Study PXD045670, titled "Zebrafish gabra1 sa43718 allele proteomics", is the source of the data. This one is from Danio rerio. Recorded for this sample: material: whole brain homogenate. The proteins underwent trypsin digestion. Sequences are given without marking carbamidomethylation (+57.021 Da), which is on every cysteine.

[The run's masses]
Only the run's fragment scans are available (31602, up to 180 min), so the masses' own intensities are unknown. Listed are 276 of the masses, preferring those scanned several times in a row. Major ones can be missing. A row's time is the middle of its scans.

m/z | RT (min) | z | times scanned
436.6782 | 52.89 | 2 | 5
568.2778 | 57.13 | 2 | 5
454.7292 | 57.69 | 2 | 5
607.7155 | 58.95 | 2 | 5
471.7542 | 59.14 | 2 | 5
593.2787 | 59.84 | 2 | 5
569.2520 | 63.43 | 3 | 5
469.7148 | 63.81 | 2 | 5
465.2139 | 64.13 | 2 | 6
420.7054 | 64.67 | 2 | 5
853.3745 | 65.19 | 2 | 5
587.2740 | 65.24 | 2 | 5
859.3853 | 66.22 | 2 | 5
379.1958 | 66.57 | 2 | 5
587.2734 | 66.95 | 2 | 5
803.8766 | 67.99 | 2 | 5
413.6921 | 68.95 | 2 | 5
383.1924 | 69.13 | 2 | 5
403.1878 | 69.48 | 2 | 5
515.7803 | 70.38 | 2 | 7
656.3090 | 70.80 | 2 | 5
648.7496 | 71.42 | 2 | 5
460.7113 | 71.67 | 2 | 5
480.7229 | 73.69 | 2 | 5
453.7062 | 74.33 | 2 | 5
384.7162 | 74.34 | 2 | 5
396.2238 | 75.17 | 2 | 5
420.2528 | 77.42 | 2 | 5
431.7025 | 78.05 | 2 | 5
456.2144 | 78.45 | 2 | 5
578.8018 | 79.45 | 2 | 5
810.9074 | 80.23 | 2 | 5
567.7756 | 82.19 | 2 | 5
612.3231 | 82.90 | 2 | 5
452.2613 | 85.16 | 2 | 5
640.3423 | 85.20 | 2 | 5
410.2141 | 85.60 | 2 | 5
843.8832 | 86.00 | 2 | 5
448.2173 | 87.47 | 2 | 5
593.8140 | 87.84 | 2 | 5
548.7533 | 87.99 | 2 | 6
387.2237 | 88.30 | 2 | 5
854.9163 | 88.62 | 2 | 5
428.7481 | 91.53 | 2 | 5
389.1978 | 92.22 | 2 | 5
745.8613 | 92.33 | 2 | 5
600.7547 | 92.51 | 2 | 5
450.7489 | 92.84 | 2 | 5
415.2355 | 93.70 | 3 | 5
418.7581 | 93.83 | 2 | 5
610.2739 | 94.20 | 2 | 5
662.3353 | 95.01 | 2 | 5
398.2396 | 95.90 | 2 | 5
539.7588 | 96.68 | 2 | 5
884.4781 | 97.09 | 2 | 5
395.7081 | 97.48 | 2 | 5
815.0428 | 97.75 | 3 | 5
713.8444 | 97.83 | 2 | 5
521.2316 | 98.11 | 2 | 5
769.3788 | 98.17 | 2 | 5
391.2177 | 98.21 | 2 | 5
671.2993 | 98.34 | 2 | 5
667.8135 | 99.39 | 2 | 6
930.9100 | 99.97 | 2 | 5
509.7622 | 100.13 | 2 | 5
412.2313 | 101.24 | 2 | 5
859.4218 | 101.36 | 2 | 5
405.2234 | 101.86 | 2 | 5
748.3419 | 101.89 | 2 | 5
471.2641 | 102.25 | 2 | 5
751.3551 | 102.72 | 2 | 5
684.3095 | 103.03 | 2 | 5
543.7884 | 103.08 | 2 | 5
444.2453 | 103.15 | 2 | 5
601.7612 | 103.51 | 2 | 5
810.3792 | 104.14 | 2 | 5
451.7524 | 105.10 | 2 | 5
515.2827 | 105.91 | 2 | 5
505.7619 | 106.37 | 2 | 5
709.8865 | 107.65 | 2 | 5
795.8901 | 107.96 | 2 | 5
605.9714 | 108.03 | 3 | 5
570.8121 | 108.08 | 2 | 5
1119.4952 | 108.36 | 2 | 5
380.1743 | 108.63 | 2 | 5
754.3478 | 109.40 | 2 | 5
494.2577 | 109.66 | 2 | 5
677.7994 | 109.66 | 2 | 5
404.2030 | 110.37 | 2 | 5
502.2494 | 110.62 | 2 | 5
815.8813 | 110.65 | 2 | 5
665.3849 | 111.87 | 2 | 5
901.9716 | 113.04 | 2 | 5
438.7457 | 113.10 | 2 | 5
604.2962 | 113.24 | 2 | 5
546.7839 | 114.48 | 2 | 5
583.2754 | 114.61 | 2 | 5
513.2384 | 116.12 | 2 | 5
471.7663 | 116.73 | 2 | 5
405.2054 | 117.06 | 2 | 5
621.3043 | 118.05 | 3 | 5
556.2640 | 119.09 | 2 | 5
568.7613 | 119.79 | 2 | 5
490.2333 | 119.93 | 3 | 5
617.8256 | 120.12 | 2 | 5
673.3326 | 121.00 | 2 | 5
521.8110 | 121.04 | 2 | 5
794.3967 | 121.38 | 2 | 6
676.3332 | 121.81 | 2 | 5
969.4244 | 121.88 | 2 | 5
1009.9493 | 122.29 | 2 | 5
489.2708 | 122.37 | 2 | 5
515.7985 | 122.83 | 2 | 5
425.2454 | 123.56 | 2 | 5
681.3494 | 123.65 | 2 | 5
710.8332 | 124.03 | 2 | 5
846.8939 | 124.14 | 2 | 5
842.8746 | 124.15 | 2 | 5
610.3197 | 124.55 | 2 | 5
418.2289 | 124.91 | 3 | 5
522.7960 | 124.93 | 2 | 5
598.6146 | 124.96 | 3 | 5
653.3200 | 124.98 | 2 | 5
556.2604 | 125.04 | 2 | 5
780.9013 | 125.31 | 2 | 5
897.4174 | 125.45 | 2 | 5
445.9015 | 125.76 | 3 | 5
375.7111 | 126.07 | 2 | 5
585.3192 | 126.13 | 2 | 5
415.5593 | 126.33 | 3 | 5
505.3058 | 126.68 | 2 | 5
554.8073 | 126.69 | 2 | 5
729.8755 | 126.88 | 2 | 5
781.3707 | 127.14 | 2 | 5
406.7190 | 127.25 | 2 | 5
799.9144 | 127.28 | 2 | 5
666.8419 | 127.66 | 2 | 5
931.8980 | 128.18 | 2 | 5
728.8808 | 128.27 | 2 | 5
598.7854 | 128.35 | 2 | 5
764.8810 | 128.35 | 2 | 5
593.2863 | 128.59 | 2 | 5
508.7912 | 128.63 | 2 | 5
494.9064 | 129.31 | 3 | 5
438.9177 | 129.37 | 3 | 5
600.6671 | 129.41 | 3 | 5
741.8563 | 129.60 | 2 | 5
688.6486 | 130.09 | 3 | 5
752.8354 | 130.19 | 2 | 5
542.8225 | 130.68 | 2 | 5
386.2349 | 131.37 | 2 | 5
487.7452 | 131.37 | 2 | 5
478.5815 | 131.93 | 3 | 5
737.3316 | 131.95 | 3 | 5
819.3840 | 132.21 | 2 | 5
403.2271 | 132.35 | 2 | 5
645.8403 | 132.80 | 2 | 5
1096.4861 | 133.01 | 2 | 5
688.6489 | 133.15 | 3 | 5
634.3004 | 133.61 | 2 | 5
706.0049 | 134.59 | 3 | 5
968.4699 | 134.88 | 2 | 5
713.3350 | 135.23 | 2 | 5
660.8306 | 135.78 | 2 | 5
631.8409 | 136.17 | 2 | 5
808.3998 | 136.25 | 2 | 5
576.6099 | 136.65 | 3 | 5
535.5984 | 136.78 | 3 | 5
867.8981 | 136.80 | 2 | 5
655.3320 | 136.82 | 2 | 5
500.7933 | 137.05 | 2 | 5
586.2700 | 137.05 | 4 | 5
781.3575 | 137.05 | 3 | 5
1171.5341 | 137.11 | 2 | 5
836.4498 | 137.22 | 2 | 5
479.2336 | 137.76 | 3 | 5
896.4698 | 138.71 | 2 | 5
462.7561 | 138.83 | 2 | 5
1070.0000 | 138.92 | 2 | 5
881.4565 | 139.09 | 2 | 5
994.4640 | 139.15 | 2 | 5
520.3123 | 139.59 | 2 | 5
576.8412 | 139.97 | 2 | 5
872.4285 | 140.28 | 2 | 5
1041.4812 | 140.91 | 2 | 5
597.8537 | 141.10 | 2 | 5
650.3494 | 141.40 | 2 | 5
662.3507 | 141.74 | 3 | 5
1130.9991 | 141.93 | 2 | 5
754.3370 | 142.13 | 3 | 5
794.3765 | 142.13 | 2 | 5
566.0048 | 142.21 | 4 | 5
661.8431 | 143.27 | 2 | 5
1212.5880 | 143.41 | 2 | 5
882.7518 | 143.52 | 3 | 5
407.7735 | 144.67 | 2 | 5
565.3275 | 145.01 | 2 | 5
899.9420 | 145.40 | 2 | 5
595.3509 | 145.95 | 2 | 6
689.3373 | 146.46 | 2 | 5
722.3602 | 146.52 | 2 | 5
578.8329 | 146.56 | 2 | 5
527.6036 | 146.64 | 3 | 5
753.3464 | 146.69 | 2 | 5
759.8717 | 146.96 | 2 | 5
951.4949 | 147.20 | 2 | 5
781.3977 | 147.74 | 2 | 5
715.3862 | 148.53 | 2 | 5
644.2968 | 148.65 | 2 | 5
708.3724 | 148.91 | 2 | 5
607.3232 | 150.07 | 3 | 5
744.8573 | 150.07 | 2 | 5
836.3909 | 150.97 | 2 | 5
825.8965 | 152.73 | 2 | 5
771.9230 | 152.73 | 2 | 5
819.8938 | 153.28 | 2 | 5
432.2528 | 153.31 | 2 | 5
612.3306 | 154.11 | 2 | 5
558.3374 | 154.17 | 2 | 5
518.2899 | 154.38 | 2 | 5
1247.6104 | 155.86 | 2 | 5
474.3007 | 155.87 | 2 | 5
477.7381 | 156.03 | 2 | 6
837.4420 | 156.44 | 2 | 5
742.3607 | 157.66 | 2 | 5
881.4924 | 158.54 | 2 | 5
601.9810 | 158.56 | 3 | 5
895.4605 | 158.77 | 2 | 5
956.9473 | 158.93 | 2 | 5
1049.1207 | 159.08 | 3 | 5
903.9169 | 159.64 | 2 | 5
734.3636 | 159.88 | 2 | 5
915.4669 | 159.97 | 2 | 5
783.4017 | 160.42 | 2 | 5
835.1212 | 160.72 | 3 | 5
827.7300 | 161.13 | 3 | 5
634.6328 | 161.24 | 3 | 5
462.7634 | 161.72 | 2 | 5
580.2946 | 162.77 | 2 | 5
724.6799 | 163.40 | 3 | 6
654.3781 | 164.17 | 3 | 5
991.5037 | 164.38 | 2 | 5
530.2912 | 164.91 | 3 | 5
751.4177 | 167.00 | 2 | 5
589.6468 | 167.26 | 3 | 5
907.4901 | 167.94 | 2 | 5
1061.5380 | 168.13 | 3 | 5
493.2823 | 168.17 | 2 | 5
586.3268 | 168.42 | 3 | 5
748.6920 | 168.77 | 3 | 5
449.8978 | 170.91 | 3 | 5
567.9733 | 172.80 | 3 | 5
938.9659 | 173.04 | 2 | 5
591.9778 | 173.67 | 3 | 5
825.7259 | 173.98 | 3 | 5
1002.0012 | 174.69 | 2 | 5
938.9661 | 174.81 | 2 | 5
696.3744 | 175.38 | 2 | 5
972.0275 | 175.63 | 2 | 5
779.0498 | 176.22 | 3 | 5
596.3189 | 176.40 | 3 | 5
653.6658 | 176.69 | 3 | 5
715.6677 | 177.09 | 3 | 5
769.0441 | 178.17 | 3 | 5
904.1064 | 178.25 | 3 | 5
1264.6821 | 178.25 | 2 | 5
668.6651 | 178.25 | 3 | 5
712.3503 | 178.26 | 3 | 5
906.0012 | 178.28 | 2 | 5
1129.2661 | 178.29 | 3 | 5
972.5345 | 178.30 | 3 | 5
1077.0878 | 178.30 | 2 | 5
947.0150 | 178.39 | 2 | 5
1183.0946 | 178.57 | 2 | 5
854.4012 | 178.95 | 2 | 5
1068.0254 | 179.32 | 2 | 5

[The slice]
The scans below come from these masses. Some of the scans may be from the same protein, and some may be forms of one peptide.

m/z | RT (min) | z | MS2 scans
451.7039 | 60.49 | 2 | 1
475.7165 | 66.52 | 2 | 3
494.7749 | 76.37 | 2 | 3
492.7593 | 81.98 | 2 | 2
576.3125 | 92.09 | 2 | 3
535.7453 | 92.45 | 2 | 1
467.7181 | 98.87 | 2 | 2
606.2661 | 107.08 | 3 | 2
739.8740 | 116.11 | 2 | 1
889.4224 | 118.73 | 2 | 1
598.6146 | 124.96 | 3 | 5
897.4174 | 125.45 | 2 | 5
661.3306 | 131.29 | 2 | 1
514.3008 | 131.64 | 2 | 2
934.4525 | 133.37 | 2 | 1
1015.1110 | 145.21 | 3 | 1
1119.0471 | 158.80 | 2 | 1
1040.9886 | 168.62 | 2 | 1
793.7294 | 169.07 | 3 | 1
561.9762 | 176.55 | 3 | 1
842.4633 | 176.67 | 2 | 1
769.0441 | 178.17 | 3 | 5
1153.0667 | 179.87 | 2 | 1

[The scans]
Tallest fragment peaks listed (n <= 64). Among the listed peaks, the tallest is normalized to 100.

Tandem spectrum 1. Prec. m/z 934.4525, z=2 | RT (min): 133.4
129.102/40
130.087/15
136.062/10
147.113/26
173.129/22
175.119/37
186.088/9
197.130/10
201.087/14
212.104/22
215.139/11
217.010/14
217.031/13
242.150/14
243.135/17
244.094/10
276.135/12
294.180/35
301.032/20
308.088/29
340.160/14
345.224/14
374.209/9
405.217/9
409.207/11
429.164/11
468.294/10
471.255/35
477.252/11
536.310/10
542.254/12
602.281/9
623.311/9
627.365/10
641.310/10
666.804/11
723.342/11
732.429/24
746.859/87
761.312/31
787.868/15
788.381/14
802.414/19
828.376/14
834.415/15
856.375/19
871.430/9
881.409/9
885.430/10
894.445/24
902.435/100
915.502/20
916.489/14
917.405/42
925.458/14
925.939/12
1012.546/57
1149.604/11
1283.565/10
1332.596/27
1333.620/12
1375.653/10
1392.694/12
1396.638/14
Peak identities: 147.11 = y1 | 294.18 = y2 | 536.31 = y4 | 802.41 = y6 | 915.50 = y7 | 1012.55 = y8 | 1149.60 = y9 | 1392.69 = y11 | 834.42 = y13(2+) | 201.09 = b2 | 602.28 = b10(2+) | 1332.60 = b11 | 666.80 = b11(2+) | 723.34 = b12(2+) | 787.87 = b13(2+) | 129.10 = y1-18 | 130.09 = y1-17 | 405.22 = y3-18 | 1375.65 = y11-17 | 925.46 = parent-18(2+) | 925.94 = parent-17(2+)
Matches:
  AEFQNEHPIHELEFK (near certain)
Source protein: Acylphosphatase (acyp1, A3KPA7)

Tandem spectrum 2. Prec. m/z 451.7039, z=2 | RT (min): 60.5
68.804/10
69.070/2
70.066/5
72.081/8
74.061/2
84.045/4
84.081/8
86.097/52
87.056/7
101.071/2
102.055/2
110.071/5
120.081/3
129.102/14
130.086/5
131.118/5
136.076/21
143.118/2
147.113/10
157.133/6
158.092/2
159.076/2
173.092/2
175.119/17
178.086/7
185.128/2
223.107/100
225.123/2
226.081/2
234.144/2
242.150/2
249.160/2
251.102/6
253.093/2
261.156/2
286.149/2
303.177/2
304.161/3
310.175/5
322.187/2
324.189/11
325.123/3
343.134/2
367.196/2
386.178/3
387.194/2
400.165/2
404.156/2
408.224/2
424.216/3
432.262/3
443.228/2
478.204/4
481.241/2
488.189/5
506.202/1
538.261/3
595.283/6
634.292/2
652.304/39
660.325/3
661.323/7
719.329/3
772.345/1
Peak identities: 147.11 = y1 | 310.18 = y2 | 367.20 = y3 | 424.22 = y4 | 481.24 = y5 | 538.26 = y6 | 595.28 = y7 | 652.30 = y8 | 251.10 = b2 | 129.10 = y1-18 | 130.09 = y1-17 | 404.16 = b5-18 | 223.11 = a2 | 84.08 = K-17 immonium | 136.08 = Y immonium
Matches:
  SYGGGGGGYK (near certain)
Source protein: Cold-inducible RNA-binding protein A (cirbpa, Q566W6)

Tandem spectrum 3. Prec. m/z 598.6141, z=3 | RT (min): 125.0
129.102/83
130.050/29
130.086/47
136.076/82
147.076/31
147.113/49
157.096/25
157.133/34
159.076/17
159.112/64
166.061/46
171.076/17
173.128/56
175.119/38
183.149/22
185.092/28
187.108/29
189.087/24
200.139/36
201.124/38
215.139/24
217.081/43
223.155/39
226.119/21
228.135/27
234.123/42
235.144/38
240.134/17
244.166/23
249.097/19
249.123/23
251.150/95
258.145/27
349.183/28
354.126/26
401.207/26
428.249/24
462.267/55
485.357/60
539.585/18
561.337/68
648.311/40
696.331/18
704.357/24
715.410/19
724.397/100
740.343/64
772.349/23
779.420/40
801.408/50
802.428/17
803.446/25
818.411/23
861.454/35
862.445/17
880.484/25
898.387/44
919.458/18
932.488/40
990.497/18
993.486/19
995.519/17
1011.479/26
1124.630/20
Peak identities: 175.12 = y1 | 349.18 = y3 | 462.27 = y4 | 561.34 = y5 | 724.40 = y6 | 861.45 = y7 | 990.50 = y8 | 772.35 = y13(2+) | 251.15 = b2 | 740.34 = y13-64(2+) | 223.16 = a2 | 136.08 = Y immonium
Matches:
  LHSGM(ox)FDEHYVLSSR (near certain)
Source protein: Creatine kinase S-type, mitochondrial (ckmt2a, A0A0R4IFJ7)

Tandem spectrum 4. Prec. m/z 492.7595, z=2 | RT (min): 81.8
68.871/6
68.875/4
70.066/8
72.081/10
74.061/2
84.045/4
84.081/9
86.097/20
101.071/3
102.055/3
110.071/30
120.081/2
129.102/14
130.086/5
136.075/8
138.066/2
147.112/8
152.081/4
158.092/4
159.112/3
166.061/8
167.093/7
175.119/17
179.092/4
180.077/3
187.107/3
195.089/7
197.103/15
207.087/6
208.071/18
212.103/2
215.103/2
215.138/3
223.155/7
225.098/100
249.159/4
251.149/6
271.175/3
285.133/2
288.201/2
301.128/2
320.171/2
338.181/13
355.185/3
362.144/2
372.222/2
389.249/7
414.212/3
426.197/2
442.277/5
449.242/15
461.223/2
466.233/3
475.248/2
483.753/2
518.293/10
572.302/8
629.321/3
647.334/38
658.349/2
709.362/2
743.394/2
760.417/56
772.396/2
Peak identities: 175.12 = y1 | 288.20 = y2 | 389.25 = y3 | 518.29 = y4 | 647.33 = y5 | 760.42 = y6 | 449.24 = y7(2+) | 225.10 = b2 | 338.18 = b3 | 158.09 = y1-17 | 271.18 = y2-17 | 372.22 = y3-17 | 629.32 = y5-18 | 743.39 = y6-17 | 207.09 = b2-18 | 320.17 = b3-18 | 197.10 = a2 | 483.75 = parent-18(2+) | 215.14 = internal TL | 223.16 = internal HI-28 | 251.15 = internal HI | 74.06 = T immonium | 84.05 = E-18 immonium | 86.10 = L/I immonium | 102.06 = E immonium | 110.07 = H immonium
Matches:
  SHIEETLR (near certain)
Source protein: Uncharacterized protein wu:fc22b06 (wu:fc22b06, A0AC58IHX6)
Probably mixed in: IYHPNVDK (2+), giving 147.11 = y1 | 414.21 = b3 | 475.25 = y4 | 572.30 = y5 | 709.36 = y6

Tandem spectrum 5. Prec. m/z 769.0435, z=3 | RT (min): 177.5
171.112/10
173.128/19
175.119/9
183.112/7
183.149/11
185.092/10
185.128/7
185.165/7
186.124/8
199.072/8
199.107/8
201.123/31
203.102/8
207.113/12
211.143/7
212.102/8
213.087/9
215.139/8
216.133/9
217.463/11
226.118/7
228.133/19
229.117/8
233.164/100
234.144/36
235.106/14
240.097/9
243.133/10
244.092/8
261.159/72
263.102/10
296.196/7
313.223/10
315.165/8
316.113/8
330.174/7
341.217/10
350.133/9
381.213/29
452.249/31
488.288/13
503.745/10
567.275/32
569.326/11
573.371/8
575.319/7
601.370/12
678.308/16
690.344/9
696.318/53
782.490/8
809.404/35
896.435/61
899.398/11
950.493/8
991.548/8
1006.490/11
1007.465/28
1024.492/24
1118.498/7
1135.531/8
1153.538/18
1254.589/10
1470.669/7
Peak identities: 234.14 = y2 | 381.21 = y3 | 452.25 = y4 | 567.28 = y5 | 696.32 = y6 | 809.40 = y7 | 896.44 = y8 | 1024.49 = y9 | 1153.54 = y10 | 1254.59 = y11 | 1470.67 = y13 | 261.16 = b2 | 488.29 = b5 | 601.37 = b6 | 950.49 = b9 | 216.13 = y2-18 | 1006.49 = y9-18 | 1007.47 = y9-17 | 503.75 = y9-18(2+) | 1135.53 = y10-18 | 233.16 = a2 | 573.37 = a6 | 171.11 = internal IG | 173.13 = internal LS-28 | 183.11 = internal LS-18 | 185.09 = internal TT-18 | 201.12 = internal LS | 203.10 = internal TT | 207.11 = internal SF-28 | 215.14 = internal LE-28 | 228.13 = internal IGG | 235.11 = internal SF | 243.13 = internal LE | 263.10 = internal FD | 315.17 = internal GGLS | 316.11 = internal EDA | 341.22 = internal IGGL | 350.13 = internal SFD
Matches:
  LFIGGLSFDTTEQSLEDAFSK (near certain)
Source protein: Cold-inducible RNA-binding protein A (cirbpa, Q566W6)

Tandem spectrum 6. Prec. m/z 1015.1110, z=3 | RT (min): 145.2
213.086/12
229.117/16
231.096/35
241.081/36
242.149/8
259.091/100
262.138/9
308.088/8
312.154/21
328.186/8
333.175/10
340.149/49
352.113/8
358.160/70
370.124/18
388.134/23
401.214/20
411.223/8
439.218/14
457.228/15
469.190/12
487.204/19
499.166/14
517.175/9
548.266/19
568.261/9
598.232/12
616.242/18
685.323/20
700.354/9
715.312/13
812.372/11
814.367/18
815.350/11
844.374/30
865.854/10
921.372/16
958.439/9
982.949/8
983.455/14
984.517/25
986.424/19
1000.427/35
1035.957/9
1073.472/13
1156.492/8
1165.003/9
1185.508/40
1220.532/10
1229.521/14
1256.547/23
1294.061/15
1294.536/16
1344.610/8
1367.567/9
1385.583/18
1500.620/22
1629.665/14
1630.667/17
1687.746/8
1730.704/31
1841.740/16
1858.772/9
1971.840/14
Peak identities: 262.14 = y2 | 333.18 = y3 | 548.27 = y5 | 685.32 = y6 | 814.37 = y7 | 1000.43 = y9 | 1185.51 = y11 | 1256.55 = y12 | 1385.58 = y13 | 1500.62 = y14 | 1629.67 = y15 | 1730.70 = y16 | 865.85 = y16(2+) | 1971.84 = y18 | 986.42 = y18(2+) | 1035.96 = y19(2+) | 1165.00 = y21(2+) | 1229.52 = y22(2+) | 259.09 = b2 | 358.16 = b3 | 457.23 = b4 | 715.31 = b6 | 1367.57 = y13-18 | 1841.74 = y17-17 | 921.37 = y17-17(2+) | 1156.49 = y21-17(2+) | 241.08 = b2-18 | 340.15 = b3-18 | 439.22 = b4-18 | 568.26 = b5-18 | 231.10 = a2 | 229.12 = internal EV | 242.15 = internal LQ | 328.19 = internal EVV | 370.12 = internal EEE-18 | 388.13 = internal EEE | 487.20 = internal VEEE | 517.18 = internal EEEE | 1630.67 = y15 M+1
Matches:
  EEVVEEEEVLQTEDEAGQGEEHSQADK (near certain)
Source protein: Uncharacterized protein wu:fc22b06 (wu:fc22b06, A0AC58IHX6)

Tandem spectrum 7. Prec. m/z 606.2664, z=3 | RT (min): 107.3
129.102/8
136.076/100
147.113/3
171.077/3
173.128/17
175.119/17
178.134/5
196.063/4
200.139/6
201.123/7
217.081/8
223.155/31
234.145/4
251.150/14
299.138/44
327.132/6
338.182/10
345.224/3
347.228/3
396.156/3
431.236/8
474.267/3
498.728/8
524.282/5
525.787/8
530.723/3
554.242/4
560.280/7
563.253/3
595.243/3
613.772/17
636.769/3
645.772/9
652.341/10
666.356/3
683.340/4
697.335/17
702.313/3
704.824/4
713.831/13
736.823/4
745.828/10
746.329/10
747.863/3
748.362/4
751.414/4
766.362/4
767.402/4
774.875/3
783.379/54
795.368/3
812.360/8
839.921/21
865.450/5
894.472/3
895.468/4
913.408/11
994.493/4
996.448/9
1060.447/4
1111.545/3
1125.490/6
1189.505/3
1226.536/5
Peak identities: 175.12 = y1 | 431.24 = y3 | 560.28 = y4 | 697.34 = y5 | 812.36 = y6 | 913.41 = y7 | 1060.45 = y8 | 530.72 = y8(2+) | 595.24 = y9(2+) | 645.77 = y10(2+) | 702.31 = y11(2+) | 745.83 = y12(2+) | 327.13 = b2 | 996.45 = y8-64 | 498.73 = y8-64(2+) | 1125.49 = y9-64 | 1226.54 = y10-64 | 613.77 = y10-64(2+) | 636.77 = y10-18(2+) | 713.83 = y12-64(2+) | 736.82 = y12-18(2+) | 396.16 = b3-18 | 299.14 = a2 | 173.13 = internal SL-28 | 201.12 = internal SL | 217.08 = internal TD | 136.08 = Y immonium | 746.33 = y12(2+) M+1
Matches:
  YYSLTEM(ox)TDHEQQR (near certain)
Source protein: Creatine kinase S-type, mitochondrial (ckmt2a, A0A0R4IFJ7)

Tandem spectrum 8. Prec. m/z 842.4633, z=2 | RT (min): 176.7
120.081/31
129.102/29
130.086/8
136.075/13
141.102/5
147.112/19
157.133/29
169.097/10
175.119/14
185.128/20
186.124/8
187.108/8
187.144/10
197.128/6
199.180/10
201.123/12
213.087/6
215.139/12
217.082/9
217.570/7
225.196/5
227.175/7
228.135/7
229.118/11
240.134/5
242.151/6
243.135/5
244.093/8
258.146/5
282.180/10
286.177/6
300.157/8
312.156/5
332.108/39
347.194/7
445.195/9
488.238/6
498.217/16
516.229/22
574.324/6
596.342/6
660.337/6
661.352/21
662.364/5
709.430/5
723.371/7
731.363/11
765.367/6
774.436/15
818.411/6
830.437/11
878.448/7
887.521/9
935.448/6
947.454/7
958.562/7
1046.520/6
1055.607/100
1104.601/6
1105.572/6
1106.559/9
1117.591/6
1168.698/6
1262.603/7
Peak identities: 147.11 = y1 | 347.19 = y3 | 574.32 = y5 | 661.35 = y6 | 774.44 = y7 | 887.52 = y8 | 958.56 = y9 | 1055.61 = y10 | 1168.70 = y11 | 185.13 = b2 | 286.18 = b3 | 516.23 = b5 | 129.10 = y1-18 | 130.09 = y1-17 | 258.15 = y2-18 | 498.22 = b5-18 | 157.13 = a2 | 488.24 = a5 | 141.10 = internal PA-28 | 169.10 = internal PA | 187.14 = internal IT-28 | 197.13 = internal IT-18 | 199.18 = internal LL-28 | 201.12 = internal LS | 215.14 = internal IT | 217.08 = internal TD | 227.18 = internal LL | 228.14 = internal NL | 229.12 = internal DL | 282.18 = internal LPA | 332.11 = internal TDD | 445.20 = internal ITDD | 596.34 = internal PALLSN
Matches:
  AITDDLPALLSNLAEK (near certain)
Source protein: Uncharacterized protein wu:fc22b06 (wu:fc22b06, A0AC58IHX6)

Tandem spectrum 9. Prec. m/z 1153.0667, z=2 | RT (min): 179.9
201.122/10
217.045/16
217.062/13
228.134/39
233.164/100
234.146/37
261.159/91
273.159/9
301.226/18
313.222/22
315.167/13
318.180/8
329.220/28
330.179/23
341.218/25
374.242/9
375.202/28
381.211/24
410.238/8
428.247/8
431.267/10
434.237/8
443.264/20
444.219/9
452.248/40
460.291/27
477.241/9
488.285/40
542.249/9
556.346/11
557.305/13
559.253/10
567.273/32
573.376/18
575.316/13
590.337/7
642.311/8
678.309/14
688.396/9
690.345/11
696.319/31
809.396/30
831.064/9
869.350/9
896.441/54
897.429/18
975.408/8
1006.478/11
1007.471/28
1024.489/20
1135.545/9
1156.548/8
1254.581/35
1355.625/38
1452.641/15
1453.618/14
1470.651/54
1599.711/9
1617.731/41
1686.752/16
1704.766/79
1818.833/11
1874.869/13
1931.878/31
Same neutral mass as scan 5, at another charge, but 2 min later. Recurring here: scan 5's y4, y5, y6, y7, y8, y9, y11 and y13.
Peak identities: 234.15 = y2 | 381.21 = y3 | 452.25 = y4 | 567.27 = y5 | 696.32 = y6 | 809.40 = y7 | 896.44 = y8 | 1024.49 = y9 | 1254.58 = y11 | 1355.63 = y12 | 678.31 = y12(2+) | 1470.65 = y13 | 1617.73 = y14 | 1704.77 = y15 | 1874.87 = y17 | 1931.88 = y18 | 261.16 = b2 | 374.24 = b3 | 431.27 = b4 | 488.29 = b5 | 688.40 = b7 | 434.24 = y4-18 | 1006.48 = y9-18 | 1007.47 = y9-17 | 1452.64 = y13-18 | 1453.62 = y13-17 | 1599.71 = y14-18 | 1686.75 = y15-18 | 233.16 = a2 | 460.29 = a5 | 201.12 = internal LS | 228.13 = internal IGG | 315.17 = internal GGLS | 318.18 = internal FIG | 341.22 = internal IGGL | 375.20 = internal FIGG
Matches:
  LFIGGLSFDTTEQSLEDAFSK (near certain)
Source protein: Cold-inducible RNA-binding protein A (cirbpa, Q566W6)

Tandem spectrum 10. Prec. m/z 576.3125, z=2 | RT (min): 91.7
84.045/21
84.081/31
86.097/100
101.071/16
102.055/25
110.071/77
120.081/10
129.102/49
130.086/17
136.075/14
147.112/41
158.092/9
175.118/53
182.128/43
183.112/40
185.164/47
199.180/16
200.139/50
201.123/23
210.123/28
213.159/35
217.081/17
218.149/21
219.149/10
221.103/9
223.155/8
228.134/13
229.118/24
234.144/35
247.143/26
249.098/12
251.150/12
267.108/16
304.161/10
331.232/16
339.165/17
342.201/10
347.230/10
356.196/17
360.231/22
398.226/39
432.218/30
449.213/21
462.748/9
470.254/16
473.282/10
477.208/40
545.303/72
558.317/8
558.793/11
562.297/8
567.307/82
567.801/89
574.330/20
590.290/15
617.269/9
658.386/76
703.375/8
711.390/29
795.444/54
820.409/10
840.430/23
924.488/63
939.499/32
Peak identities: 175.12 = y1 | 304.16 = y2 | 432.22 = y3 | 545.30 = y4 | 658.39 = y5 | 795.44 = y6 | 398.23 = y6(2+) | 924.49 = y7 | 462.75 = y7(2+) | 228.13 = b2 | 158.09 = y1-17 | 210.12 = b2-18 | 339.17 = b3-18 | 477.21 = b4-17 | 590.29 = b5-17 | 703.38 = b6-17 | 101.07 = a1 | 200.14 = a2 | 567.31 = parent-18(2+) | 567.80 = parent-17(2+) | 201.12 = internal VE-28 | 223.16 = internal HL-28 | 229.12 = internal VE | 249.10 = internal EH-18 | 251.15 = internal HL | 267.11 = internal EH | 84.05 = E-18 immonium | 86.10 = L/I immonium | 102.06 = E immonium | 110.07 = H immonium
Matches:
  QVEHLIQER (near certain)
Source protein: Creatine kinase S-type, mitochondrial (ckmt2a, A0A0R4IFJ7)

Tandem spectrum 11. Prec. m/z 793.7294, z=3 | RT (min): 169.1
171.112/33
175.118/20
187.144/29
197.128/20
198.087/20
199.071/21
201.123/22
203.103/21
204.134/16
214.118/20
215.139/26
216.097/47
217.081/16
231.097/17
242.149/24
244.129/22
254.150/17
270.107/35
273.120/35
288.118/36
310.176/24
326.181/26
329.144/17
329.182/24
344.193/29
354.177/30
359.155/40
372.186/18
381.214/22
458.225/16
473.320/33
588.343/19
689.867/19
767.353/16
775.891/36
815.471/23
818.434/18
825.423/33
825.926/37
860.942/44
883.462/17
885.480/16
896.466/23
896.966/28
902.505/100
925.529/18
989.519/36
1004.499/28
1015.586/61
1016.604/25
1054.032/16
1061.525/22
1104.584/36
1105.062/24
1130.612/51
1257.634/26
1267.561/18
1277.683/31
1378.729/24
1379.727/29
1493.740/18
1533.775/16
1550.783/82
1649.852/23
Peak identities: 204.13 = y2 | 473.32 = y4 | 588.34 = y5 | 815.47 = y7 | 902.51 = y8 | 1015.59 = y9 | 1130.61 = y10 | 1277.68 = y11 | 1378.73 = y12 | 689.87 = y12(2+) | 1493.74 = y13 | 1550.78 = y14 | 775.89 = y14(2+) | 1649.85 = y15 | 825.42 = y15(2+) | 860.94 = y16(2+) | 896.47 = y17(2+) | 1004.50 = y19(2+) | 1054.03 = y20(2+) | 216.10 = b3 | 273.12 = b4 | 372.19 = b5 | 885.48 = y8-17 | 198.09 = b3-18 | 354.18 = b5-18 | 344.19 = a5 | 171.11 = internal AV | 199.07 = internal DT-18 | 201.12 = internal IS | 214.12 = internal GGV | 217.08 = internal DT | 242.15 = internal AAV | 244.13 = internal TAA | 270.11 = internal DTA-18 | 288.12 = internal DTA | 329.14 = internal GGVD | 359.16 = internal DTAA | 825.93 = y15(2+) M+1 | 896.97 = y17(2+) M+1 | 1379.73 = y12 M+1
Matches:
  GTGGVDTAAVGDTFDISNLDRLGK (near certain)
Source protein: Creatine kinase S-type, mitochondrial (ckmt2a, A0A0R4IFJ7)

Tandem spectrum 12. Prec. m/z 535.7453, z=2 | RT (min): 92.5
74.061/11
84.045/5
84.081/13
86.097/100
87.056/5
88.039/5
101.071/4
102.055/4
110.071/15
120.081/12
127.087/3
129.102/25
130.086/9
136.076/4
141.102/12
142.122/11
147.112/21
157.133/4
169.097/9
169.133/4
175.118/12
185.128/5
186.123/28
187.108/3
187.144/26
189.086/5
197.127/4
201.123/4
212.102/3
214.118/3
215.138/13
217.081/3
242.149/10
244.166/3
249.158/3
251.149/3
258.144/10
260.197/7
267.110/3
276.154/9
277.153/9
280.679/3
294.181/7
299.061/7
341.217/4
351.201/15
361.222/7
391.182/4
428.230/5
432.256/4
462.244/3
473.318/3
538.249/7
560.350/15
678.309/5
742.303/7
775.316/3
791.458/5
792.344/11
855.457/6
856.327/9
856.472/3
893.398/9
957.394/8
Peak identities: 147.11 = y1 | 276.15 = y2 | 391.18 = y3 | 538.25 = y4 | 742.30 = y6 | 957.39 = y8 | 215.14 = b2 | 129.10 = y1-18 | 130.09 = y1-17 | 258.14 = y2-18 | 678.31 = y6-64 | 893.40 = y8-64 | 197.13 = b2-18 | 187.14 = a2 | 74.06 = T immonium | 84.05 = E-18 immonium | 84.08 = K-17 immonium | 86.10 = L/I immonium | 87.06 = N immonium | 88.04 = D immonium | 102.06 = E immonium | 120.08 = F immonium
Matches:
  ITNGM(ox)FDEK (near certain)
Source protein: a variant or close relative of Creatine kinase S-type, mitochondrial (ckmt2a, A0A0R4IFJ7)

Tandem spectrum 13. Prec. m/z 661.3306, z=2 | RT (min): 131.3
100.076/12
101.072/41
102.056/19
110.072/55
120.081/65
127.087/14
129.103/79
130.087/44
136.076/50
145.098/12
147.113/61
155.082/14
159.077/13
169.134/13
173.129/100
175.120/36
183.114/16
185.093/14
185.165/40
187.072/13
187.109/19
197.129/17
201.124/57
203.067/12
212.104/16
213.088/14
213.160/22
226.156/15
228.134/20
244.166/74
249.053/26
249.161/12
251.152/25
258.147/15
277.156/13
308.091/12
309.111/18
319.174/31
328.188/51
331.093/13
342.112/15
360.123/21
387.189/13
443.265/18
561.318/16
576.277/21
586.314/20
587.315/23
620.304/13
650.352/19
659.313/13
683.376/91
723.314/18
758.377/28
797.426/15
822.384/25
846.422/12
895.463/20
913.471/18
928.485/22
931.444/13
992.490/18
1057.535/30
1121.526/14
Peak identities: 175.12 = y1 | 319.17 = y3 | 576.28 = y6 | 723.31 = y7 | 822.38 = y8 | 992.49 = y10 | 1121.53 = y11 | 201.12 = b2 | 387.19 = b4 | 659.31 = y7-64 | 928.49 = y10-64 | 1057.54 = y11-64 | 183.11 = b2-18 | 173.13 = a2 | 102.06 = E immonium
Matches:
  TVEGIVM(ox)AADGSR (very likely)
Source protein: Uncharacterized protein wu:fc22b06 (wu:fc22b06, A0AC58IHX6)

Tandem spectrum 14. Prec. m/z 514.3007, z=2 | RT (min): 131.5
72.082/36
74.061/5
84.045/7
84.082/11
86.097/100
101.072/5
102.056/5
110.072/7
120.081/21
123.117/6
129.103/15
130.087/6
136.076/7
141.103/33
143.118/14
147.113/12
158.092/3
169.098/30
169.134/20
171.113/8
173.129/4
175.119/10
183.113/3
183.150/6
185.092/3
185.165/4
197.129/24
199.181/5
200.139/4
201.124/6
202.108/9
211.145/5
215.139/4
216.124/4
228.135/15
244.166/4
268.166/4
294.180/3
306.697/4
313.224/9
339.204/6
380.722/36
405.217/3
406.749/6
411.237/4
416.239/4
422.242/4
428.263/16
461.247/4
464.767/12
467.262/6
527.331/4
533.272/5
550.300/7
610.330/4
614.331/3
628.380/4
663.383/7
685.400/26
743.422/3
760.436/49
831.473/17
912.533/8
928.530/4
Peak identities: 147.11 = y1 | 294.18 = y2 | 422.24 = y3 | 550.30 = y4 | 663.38 = y5 | 760.44 = y6 | 380.72 = y6(2+) | 831.47 = y7 | 416.24 = y7(2+) | 928.53 = y8 | 464.77 = y8(2+) | 197.13 = b2 | 268.17 = b3 | 129.10 = y1-18 | 130.09 = y1-17 | 405.22 = y3-17 | 533.27 = y4-17 | 169.13 = a2 | 141.10 = internal PA-28 | 169.10 = internal PA | 183.15 = internal PL-28 | 211.15 = internal PL | 339.20 = internal PLQ | 467.26 = internal PLQQ | 614.33 = internal PLQQF | 72.08 = V immonium | 84.05 = Q-17 immonium | 84.08 = K-17 immonium | 86.10 = L/I immonium | 101.07 = Q immonium | 120.08 = F immonium
Matches:
  VPAPLQQFK (near certain)
Source protein: Creatine kinase S-type, mitochondrial (ckmt2a, A0A0R4IFJ7)

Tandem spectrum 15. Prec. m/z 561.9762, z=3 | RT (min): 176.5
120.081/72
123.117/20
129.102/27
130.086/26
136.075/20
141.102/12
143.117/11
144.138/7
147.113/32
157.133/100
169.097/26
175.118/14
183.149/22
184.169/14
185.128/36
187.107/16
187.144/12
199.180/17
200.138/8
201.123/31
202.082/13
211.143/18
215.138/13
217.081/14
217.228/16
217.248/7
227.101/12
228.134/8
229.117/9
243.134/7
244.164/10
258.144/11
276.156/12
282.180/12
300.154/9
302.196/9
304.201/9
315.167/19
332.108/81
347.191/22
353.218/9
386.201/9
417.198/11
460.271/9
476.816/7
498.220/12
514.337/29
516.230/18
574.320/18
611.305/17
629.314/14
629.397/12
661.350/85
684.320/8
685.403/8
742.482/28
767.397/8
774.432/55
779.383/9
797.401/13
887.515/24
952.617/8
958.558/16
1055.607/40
Same neutral mass as scan 8, in a different charge state and at about the same time. The peaks in common include that scan's y1, y3, y5, y6, y7, y8, y9 and y10.
Peak identities: 147.11 = y1 | 276.16 = y2 | 347.19 = y3 | 460.27 = y4 | 574.32 = y5 | 661.35 = y6 | 774.43 = y7 | 887.52 = y8 | 958.56 = y9 | 1055.61 = y10 | 185.13 = b2 | 516.23 = b5 | 629.31 = b6 | 797.40 = b8 | 129.10 = y1-18 | 130.09 = y1-17 | 258.14 = y2-18 | 498.22 = b5-18 | 611.31 = b6-18 | 779.38 = b8-18 | 157.13 = a2 | 141.10 = internal PA-28 | 169.10 = internal PA | 183.15 = internal LP-28 | 187.14 = internal IT-28 | 200.14 = internal NL-28 | 201.12 = internal LS | 202.08 = internal SN | 211.14 = internal LP | 215.14 = internal IT | 217.08 = internal TD | 228.13 = internal NL | 229.12 = internal DL | 282.18 = internal LPA | 315.17 = internal LSN | 332.11 = internal TDD | 386.20 = internal SNLA
Matches:
  AITDDLPALLSNLAEK (near certain)
Source protein: Uncharacterized protein wu:fc22b06 (wu:fc22b06, A0AC58IHX6)

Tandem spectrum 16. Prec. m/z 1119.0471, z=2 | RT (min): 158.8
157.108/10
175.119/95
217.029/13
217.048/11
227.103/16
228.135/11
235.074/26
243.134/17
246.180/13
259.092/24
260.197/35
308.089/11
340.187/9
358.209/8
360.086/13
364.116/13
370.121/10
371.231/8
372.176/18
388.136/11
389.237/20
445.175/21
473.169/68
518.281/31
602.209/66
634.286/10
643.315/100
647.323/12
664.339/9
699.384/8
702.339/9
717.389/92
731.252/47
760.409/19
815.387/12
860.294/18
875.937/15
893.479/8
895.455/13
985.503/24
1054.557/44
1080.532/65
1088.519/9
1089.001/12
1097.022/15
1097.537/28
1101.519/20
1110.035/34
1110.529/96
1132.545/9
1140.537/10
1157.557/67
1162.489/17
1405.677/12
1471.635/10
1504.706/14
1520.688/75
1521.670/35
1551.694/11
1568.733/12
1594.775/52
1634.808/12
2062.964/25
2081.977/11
Peak identities: 175.12 = y1 | 717.39 = y6 | 1080.53 = y9 | 1594.78 = y15 | 643.32 = b7 | 985.50 = b11 | 1157.56 = b13 | 1405.68 = b15 | 1520.69 = b16 | 2062.96 = b21 | 157.11 = y1-18 | 699.38 = y6-18 | 1140.54 = b13-17 | 1110.04 = parent-18(2+) | 1110.53 = parent-17(2+) | 228.14 = internal NL
Matches:
  RGTGGVDTAAVGDTFDISNLDR (very likely)
Source protein: Creatine kinase S-type, mitochondrial (ckmt2a, A0A0R4IFJ7)

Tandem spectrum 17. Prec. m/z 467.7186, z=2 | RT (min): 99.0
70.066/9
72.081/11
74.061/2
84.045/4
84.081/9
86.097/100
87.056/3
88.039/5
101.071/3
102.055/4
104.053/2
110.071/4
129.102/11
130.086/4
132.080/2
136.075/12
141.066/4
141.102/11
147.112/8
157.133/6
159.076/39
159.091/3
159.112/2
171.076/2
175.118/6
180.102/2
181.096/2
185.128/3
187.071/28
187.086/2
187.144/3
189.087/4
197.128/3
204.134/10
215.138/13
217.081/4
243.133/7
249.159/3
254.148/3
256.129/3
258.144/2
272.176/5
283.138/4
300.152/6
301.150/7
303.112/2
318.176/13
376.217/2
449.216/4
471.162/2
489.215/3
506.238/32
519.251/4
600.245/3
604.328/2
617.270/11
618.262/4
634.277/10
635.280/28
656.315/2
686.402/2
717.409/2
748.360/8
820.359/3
Peak identities: 147.11 = y1 | 204.13 = y2 | 318.18 = y3 | 449.22 = y4 | 506.24 = y5 | 635.28 = y6 | 748.36 = y7 | 187.07 = b2 | 300.15 = b3 | 129.10 = y1-18 | 130.09 = y1-17 | 301.15 = y3-17 | 489.22 = y5-17 | 88.04 = a1 | 159.08 = a2 | 157.13 = internal AL-28 | 185.13 = internal AL | 215.14 = internal LE-28 | 243.13 = internal LE | 303.11 = internal GMN | 84.05 = E-18 immonium | 84.08 = K-17 immonium | 86.10 = L/I immonium | 87.06 = N immonium | 102.06 = E immonium | 104.05 = M immonium
Matches:
  DALEGMNGK (near certain)
Source protein: Cold-inducible RNA-binding protein A (cirbpa, Q566W6)

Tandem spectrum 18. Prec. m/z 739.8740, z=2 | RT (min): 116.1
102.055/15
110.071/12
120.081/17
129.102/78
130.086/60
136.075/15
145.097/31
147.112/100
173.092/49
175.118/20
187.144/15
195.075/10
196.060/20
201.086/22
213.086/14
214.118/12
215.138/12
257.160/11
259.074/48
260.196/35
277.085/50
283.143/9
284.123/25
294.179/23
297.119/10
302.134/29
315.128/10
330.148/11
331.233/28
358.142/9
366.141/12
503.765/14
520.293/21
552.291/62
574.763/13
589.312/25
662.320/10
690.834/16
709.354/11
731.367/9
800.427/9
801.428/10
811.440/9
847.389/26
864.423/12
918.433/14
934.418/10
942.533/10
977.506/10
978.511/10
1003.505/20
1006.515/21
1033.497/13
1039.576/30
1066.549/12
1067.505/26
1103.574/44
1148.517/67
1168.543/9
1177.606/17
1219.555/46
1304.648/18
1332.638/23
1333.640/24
Peak identities: 147.11 = y1 | 260.20 = y2 | 331.23 = y3 | 589.31 = y10(2+) | 173.09 = b2 | 302.13 = b3 | 934.42 = b8 | 1033.50 = b9 | 1148.52 = b10 | 574.76 = b10(2+) | 1219.56 = b11 | 1332.64 = b12 | 129.10 = y1-18 | 130.09 = y1-17 | 284.12 = b3-18 | 145.10 = a2 | 1304.65 = a12 | 731.37 = parent-17(2+) | 201.09 = internal AE | 102.06 = E immonium | 136.08 = Y immonium | 1333.64 = b12 M+1
Matches:
  TAEPSREYVDALK (very likely)
Source protein: Uncharacterized protein wu:fc22b06 (wu:fc22b06, A0AC58IHX6)

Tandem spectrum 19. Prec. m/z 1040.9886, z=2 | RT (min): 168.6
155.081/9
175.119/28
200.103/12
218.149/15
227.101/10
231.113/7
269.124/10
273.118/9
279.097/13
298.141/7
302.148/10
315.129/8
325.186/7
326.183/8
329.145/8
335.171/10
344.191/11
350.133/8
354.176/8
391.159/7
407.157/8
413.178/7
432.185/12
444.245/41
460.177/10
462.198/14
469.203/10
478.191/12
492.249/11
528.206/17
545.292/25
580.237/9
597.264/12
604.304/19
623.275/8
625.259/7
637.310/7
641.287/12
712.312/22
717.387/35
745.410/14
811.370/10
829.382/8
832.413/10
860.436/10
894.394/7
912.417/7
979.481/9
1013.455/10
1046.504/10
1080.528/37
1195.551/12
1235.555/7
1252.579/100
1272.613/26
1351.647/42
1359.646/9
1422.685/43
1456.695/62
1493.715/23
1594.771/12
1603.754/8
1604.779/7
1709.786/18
Against scan 16, the neutral mass is about 156.12 Da lighter. Recurring here: scan 16's y1, y6, y9 and y15.
Peak identities: 175.12 = y1 | 604.30 = y5 | 717.39 = y6 | 832.41 = y7 | 979.48 = y8 | 1080.53 = y9 | 1195.55 = y10 | 1252.58 = y11 | 1351.65 = y12 | 1422.69 = y13 | 1493.72 = y14 | 1594.77 = y15 | 1709.79 = y16 | 273.12 = b4 | 1235.56 = y11-17 | 354.18 = b5-18 | 469.20 = b6-18 | 641.29 = b8-18 | 329.15 = internal GGVD
Matches:
  GTGGVDTAAVGDTFDISNLDR (near certain)
Source protein: Creatine kinase S-type, mitochondrial (ckmt2a, A0A0R4IFJ7)

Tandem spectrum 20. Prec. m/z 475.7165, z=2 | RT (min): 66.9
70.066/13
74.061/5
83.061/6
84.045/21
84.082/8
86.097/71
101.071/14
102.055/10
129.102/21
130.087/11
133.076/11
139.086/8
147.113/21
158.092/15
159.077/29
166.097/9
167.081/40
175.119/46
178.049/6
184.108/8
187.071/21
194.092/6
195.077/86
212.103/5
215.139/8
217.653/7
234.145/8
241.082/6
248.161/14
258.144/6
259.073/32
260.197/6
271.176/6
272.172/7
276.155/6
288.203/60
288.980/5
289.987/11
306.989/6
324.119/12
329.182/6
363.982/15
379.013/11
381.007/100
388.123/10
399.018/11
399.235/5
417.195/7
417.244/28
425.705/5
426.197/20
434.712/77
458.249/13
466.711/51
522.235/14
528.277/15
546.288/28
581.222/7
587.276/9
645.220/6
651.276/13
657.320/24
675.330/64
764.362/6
Peak identities: 175.12 = y1 | 288.20 = y2 | 417.24 = y3 | 546.29 = y4 | 675.33 = y5 | 158.09 = y1-17 | 271.18 = y2-17 | 399.24 = y3-18 | 528.28 = y4-18 | 657.32 = y5-18 | 212.10 = b2-64 | 259.07 = b2-17 | 645.22 = b5-18 | 101.07 = a1 | 466.71 = parent-18(2+) | 84.05 = E-18 immonium | 86.10 = L/I immonium | 102.06 = E immonium
Matches:
  QM(ox)EEELR (very likely)
  DALEGM(ox)NGK (long shot)
More than one peptide fits the precursor and some of the fragments.

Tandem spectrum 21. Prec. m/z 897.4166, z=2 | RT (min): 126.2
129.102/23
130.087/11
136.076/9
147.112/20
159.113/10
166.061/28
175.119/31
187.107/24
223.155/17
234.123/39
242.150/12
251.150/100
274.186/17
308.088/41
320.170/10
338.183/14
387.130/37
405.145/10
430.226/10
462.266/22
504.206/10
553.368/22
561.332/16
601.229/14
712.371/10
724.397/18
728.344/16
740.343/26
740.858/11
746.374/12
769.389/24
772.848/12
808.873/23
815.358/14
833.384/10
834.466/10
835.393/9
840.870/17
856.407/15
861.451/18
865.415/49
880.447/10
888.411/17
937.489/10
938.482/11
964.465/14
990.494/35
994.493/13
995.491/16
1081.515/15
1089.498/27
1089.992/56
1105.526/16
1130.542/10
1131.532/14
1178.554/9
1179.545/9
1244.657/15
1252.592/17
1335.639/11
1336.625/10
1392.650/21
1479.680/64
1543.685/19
The same neutral mass as scan 3, at another charge. The peaks in common include scan 3's b2, y1, y4, y5, y6, y7 and y8.
Peak identities: 175.12 = y1 | 462.27 = y4 | 561.33 = y5 | 724.40 = y6 | 861.45 = y7 | 990.49 = y8 | 1105.53 = y9 | 1252.59 = y10 | 1543.69 = y13 | 840.87 = y14(2+) | 251.15 = b2 | 338.18 = b3 | 1392.65 = y12-64 | 1479.68 = y13-64 | 808.87 = y14-64(2+) | 320.17 = b3-18 | 223.16 = a2 | 865.42 = parent-64(2+) | 888.41 = parent-18(2+) | 136.08 = Y immonium
Matches:
  LHSGM(ox)FDEHYVLSSR (near certain)
Source protein: Creatine kinase S-type, mitochondrial (ckmt2a, A0A0R4IFJ7)

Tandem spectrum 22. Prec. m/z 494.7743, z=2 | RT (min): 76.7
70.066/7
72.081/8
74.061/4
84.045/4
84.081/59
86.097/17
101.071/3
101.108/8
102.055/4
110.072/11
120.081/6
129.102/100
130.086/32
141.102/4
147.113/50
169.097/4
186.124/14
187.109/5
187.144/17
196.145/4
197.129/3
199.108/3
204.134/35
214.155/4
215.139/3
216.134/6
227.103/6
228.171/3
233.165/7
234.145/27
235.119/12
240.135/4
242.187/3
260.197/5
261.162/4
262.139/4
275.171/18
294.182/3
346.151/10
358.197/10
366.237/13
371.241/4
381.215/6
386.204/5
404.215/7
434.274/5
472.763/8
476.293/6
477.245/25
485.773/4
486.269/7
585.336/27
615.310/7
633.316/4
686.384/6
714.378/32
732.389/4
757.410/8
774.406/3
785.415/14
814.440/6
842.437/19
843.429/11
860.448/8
Peak identities: 147.11 = y1 | 204.13 = y2 | 275.17 = y3 | 404.22 = y4 | 774.41 = y7 | 215.14 = b2 | 371.24 = b3 | 585.34 = b5 | 714.38 = b6 | 785.42 = b7 | 842.44 = b8 | 129.10 = y1-18 | 130.09 = y1-17 | 186.12 = y2-18 | 187.11 = y2-17 | 386.20 = y4-18 | 197.13 = b2-18 | 74.06 = a1 | 187.14 = a2 | 686.38 = a6 | 814.44 = a8 | 485.77 = parent-18(2+) | 72.08 = V immonium | 84.05 = E-18 immonium | 84.08 = K-17 immonium | 86.10 = L/I immonium | 101.11 = K immonium | 102.06 = E immonium
Matches:
  TIRVDEAGK (near certain)
Source protein: Cold-inducible RNA-binding protein A (cirbpa, Q566W6)

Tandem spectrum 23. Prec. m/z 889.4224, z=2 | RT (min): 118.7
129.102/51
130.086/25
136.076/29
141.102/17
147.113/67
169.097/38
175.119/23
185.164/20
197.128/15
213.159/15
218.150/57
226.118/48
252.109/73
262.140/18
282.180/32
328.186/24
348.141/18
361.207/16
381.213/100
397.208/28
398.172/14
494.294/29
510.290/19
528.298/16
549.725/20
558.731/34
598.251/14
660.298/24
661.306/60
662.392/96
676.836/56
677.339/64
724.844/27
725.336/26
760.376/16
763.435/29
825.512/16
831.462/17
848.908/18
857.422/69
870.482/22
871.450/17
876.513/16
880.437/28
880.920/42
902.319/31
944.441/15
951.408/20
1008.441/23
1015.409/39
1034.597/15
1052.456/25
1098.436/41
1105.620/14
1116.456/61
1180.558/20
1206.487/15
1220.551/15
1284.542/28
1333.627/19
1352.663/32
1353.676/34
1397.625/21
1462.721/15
Peak identities: 147.11 = y1 | 218.15 = y2 | 381.21 = y3 | 494.29 = y4 | 662.39 = y6 | 763.44 = y7 | 876.51 = y8 | 1034.60 = y10 | 1105.62 = y11 | 252.11 = b2 | 902.32 = b8 | 1015.41 = b9 | 1116.46 = b10 | 558.73 = b10(2+) | 1284.54 = b12 | 1397.63 = b13 | 129.10 = y1-18 | 130.09 = y1-17 | 348.14 = b3-18 | 951.41 = b9-64 | 1052.46 = b10-64 | 1098.44 = b10-18 | 549.73 = b10-18(2+) | 598.25 = b11-18(2+) | 1220.55 = b12-64 | 1333.63 = b13-64 | 857.42 = parent-64(2+) | 141.10 = internal PA-28 | 169.10 = internal PA | 282.18 = internal PAI | 136.08 = Y immonium
Matches:
  HNNCM(ox)ASALTPAIYAK (near certain)
Source protein: Creatine kinase S-type, mitochondrial (ckmt2a, A0A0R4IFJ7)

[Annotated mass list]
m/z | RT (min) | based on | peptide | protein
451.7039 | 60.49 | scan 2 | SYGGGGGGYK | cirbpa
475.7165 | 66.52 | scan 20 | QM(ox)EEELR | -
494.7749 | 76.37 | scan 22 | TIRVDEAGK | cirbpa
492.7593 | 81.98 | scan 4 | SHIEETLR | wu:fc22b06
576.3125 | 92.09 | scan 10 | QVEHLIQER | ckmt2a
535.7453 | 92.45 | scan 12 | ITNGM(ox)FDEK | a variant or close relative of ckmt2a
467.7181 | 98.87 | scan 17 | DALEGMNGK | cirbpa
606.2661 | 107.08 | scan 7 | YYSLTEM(ox)TDHEQQR | ckmt2a
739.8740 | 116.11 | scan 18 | TAEPSREYVDALK | wu:fc22b06
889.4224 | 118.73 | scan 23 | HNNCM(ox)ASALTPAIYAK | ckmt2a
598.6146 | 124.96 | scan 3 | LHSGM(ox)FDEHYVLSSR | ckmt2a
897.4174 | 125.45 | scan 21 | LHSGM(ox)FDEHYVLSSR | ckmt2a
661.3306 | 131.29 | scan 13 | TVEGIVM(ox)AADGSR | wu:fc22b06
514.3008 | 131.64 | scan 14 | VPAPLQQFK | ckmt2a
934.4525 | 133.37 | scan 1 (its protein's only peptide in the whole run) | AEFQNEHPIHELEFK | acyp1 (rests on one peptide)
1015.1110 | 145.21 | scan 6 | EEVVEEEEVLQTEDEAGQGEEHSQADK | wu:fc22b06
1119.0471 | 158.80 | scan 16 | RGTGGVDTAAVGDTFDISNLDR | ckmt2a
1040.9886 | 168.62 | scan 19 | GTGGVDTAAVGDTFDISNLDR | ckmt2a
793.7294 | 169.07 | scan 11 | GTGGVDTAAVGDTFDISNLDRLGK | ckmt2a
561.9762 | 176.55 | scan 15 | AITDDLPALLSNLAEK | wu:fc22b06
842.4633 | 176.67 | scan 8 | AITDDLPALLSNLAEK | wu:fc22b06
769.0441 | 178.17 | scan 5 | LFIGGLSFDTTEQSLEDAFSK | cirbpa
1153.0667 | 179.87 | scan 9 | LFIGGLSFDTTEQSLEDAFSK | cirbpa

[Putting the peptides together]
- Scans 2, 5, 9, 17 and 22: 4 peptides of Cold-inducible RNA-binding protein A (cirbpa, Q566W6). These scans cover residues 7-27, 61-69, 75-83 and 136-145 of its 185 residues.
- Scans 3, 7, 10, 11, 12, 14, 16, 19, 21 and 23: 9 peptides of Creatine kinase S-type, mitochondrial (ckmt2a, A0A0R4IFJ7) or of its close relatives.
- Scans 4, 6, 8, 13, 15 and 18: 5 peptides of Uncharacterized protein wu:fc22b06 (wu:fc22b06, A0AC58IHX6). These scans cover residues 261-287, 440-447, 450-462, 549-561 and 838-853 of its 882 residues.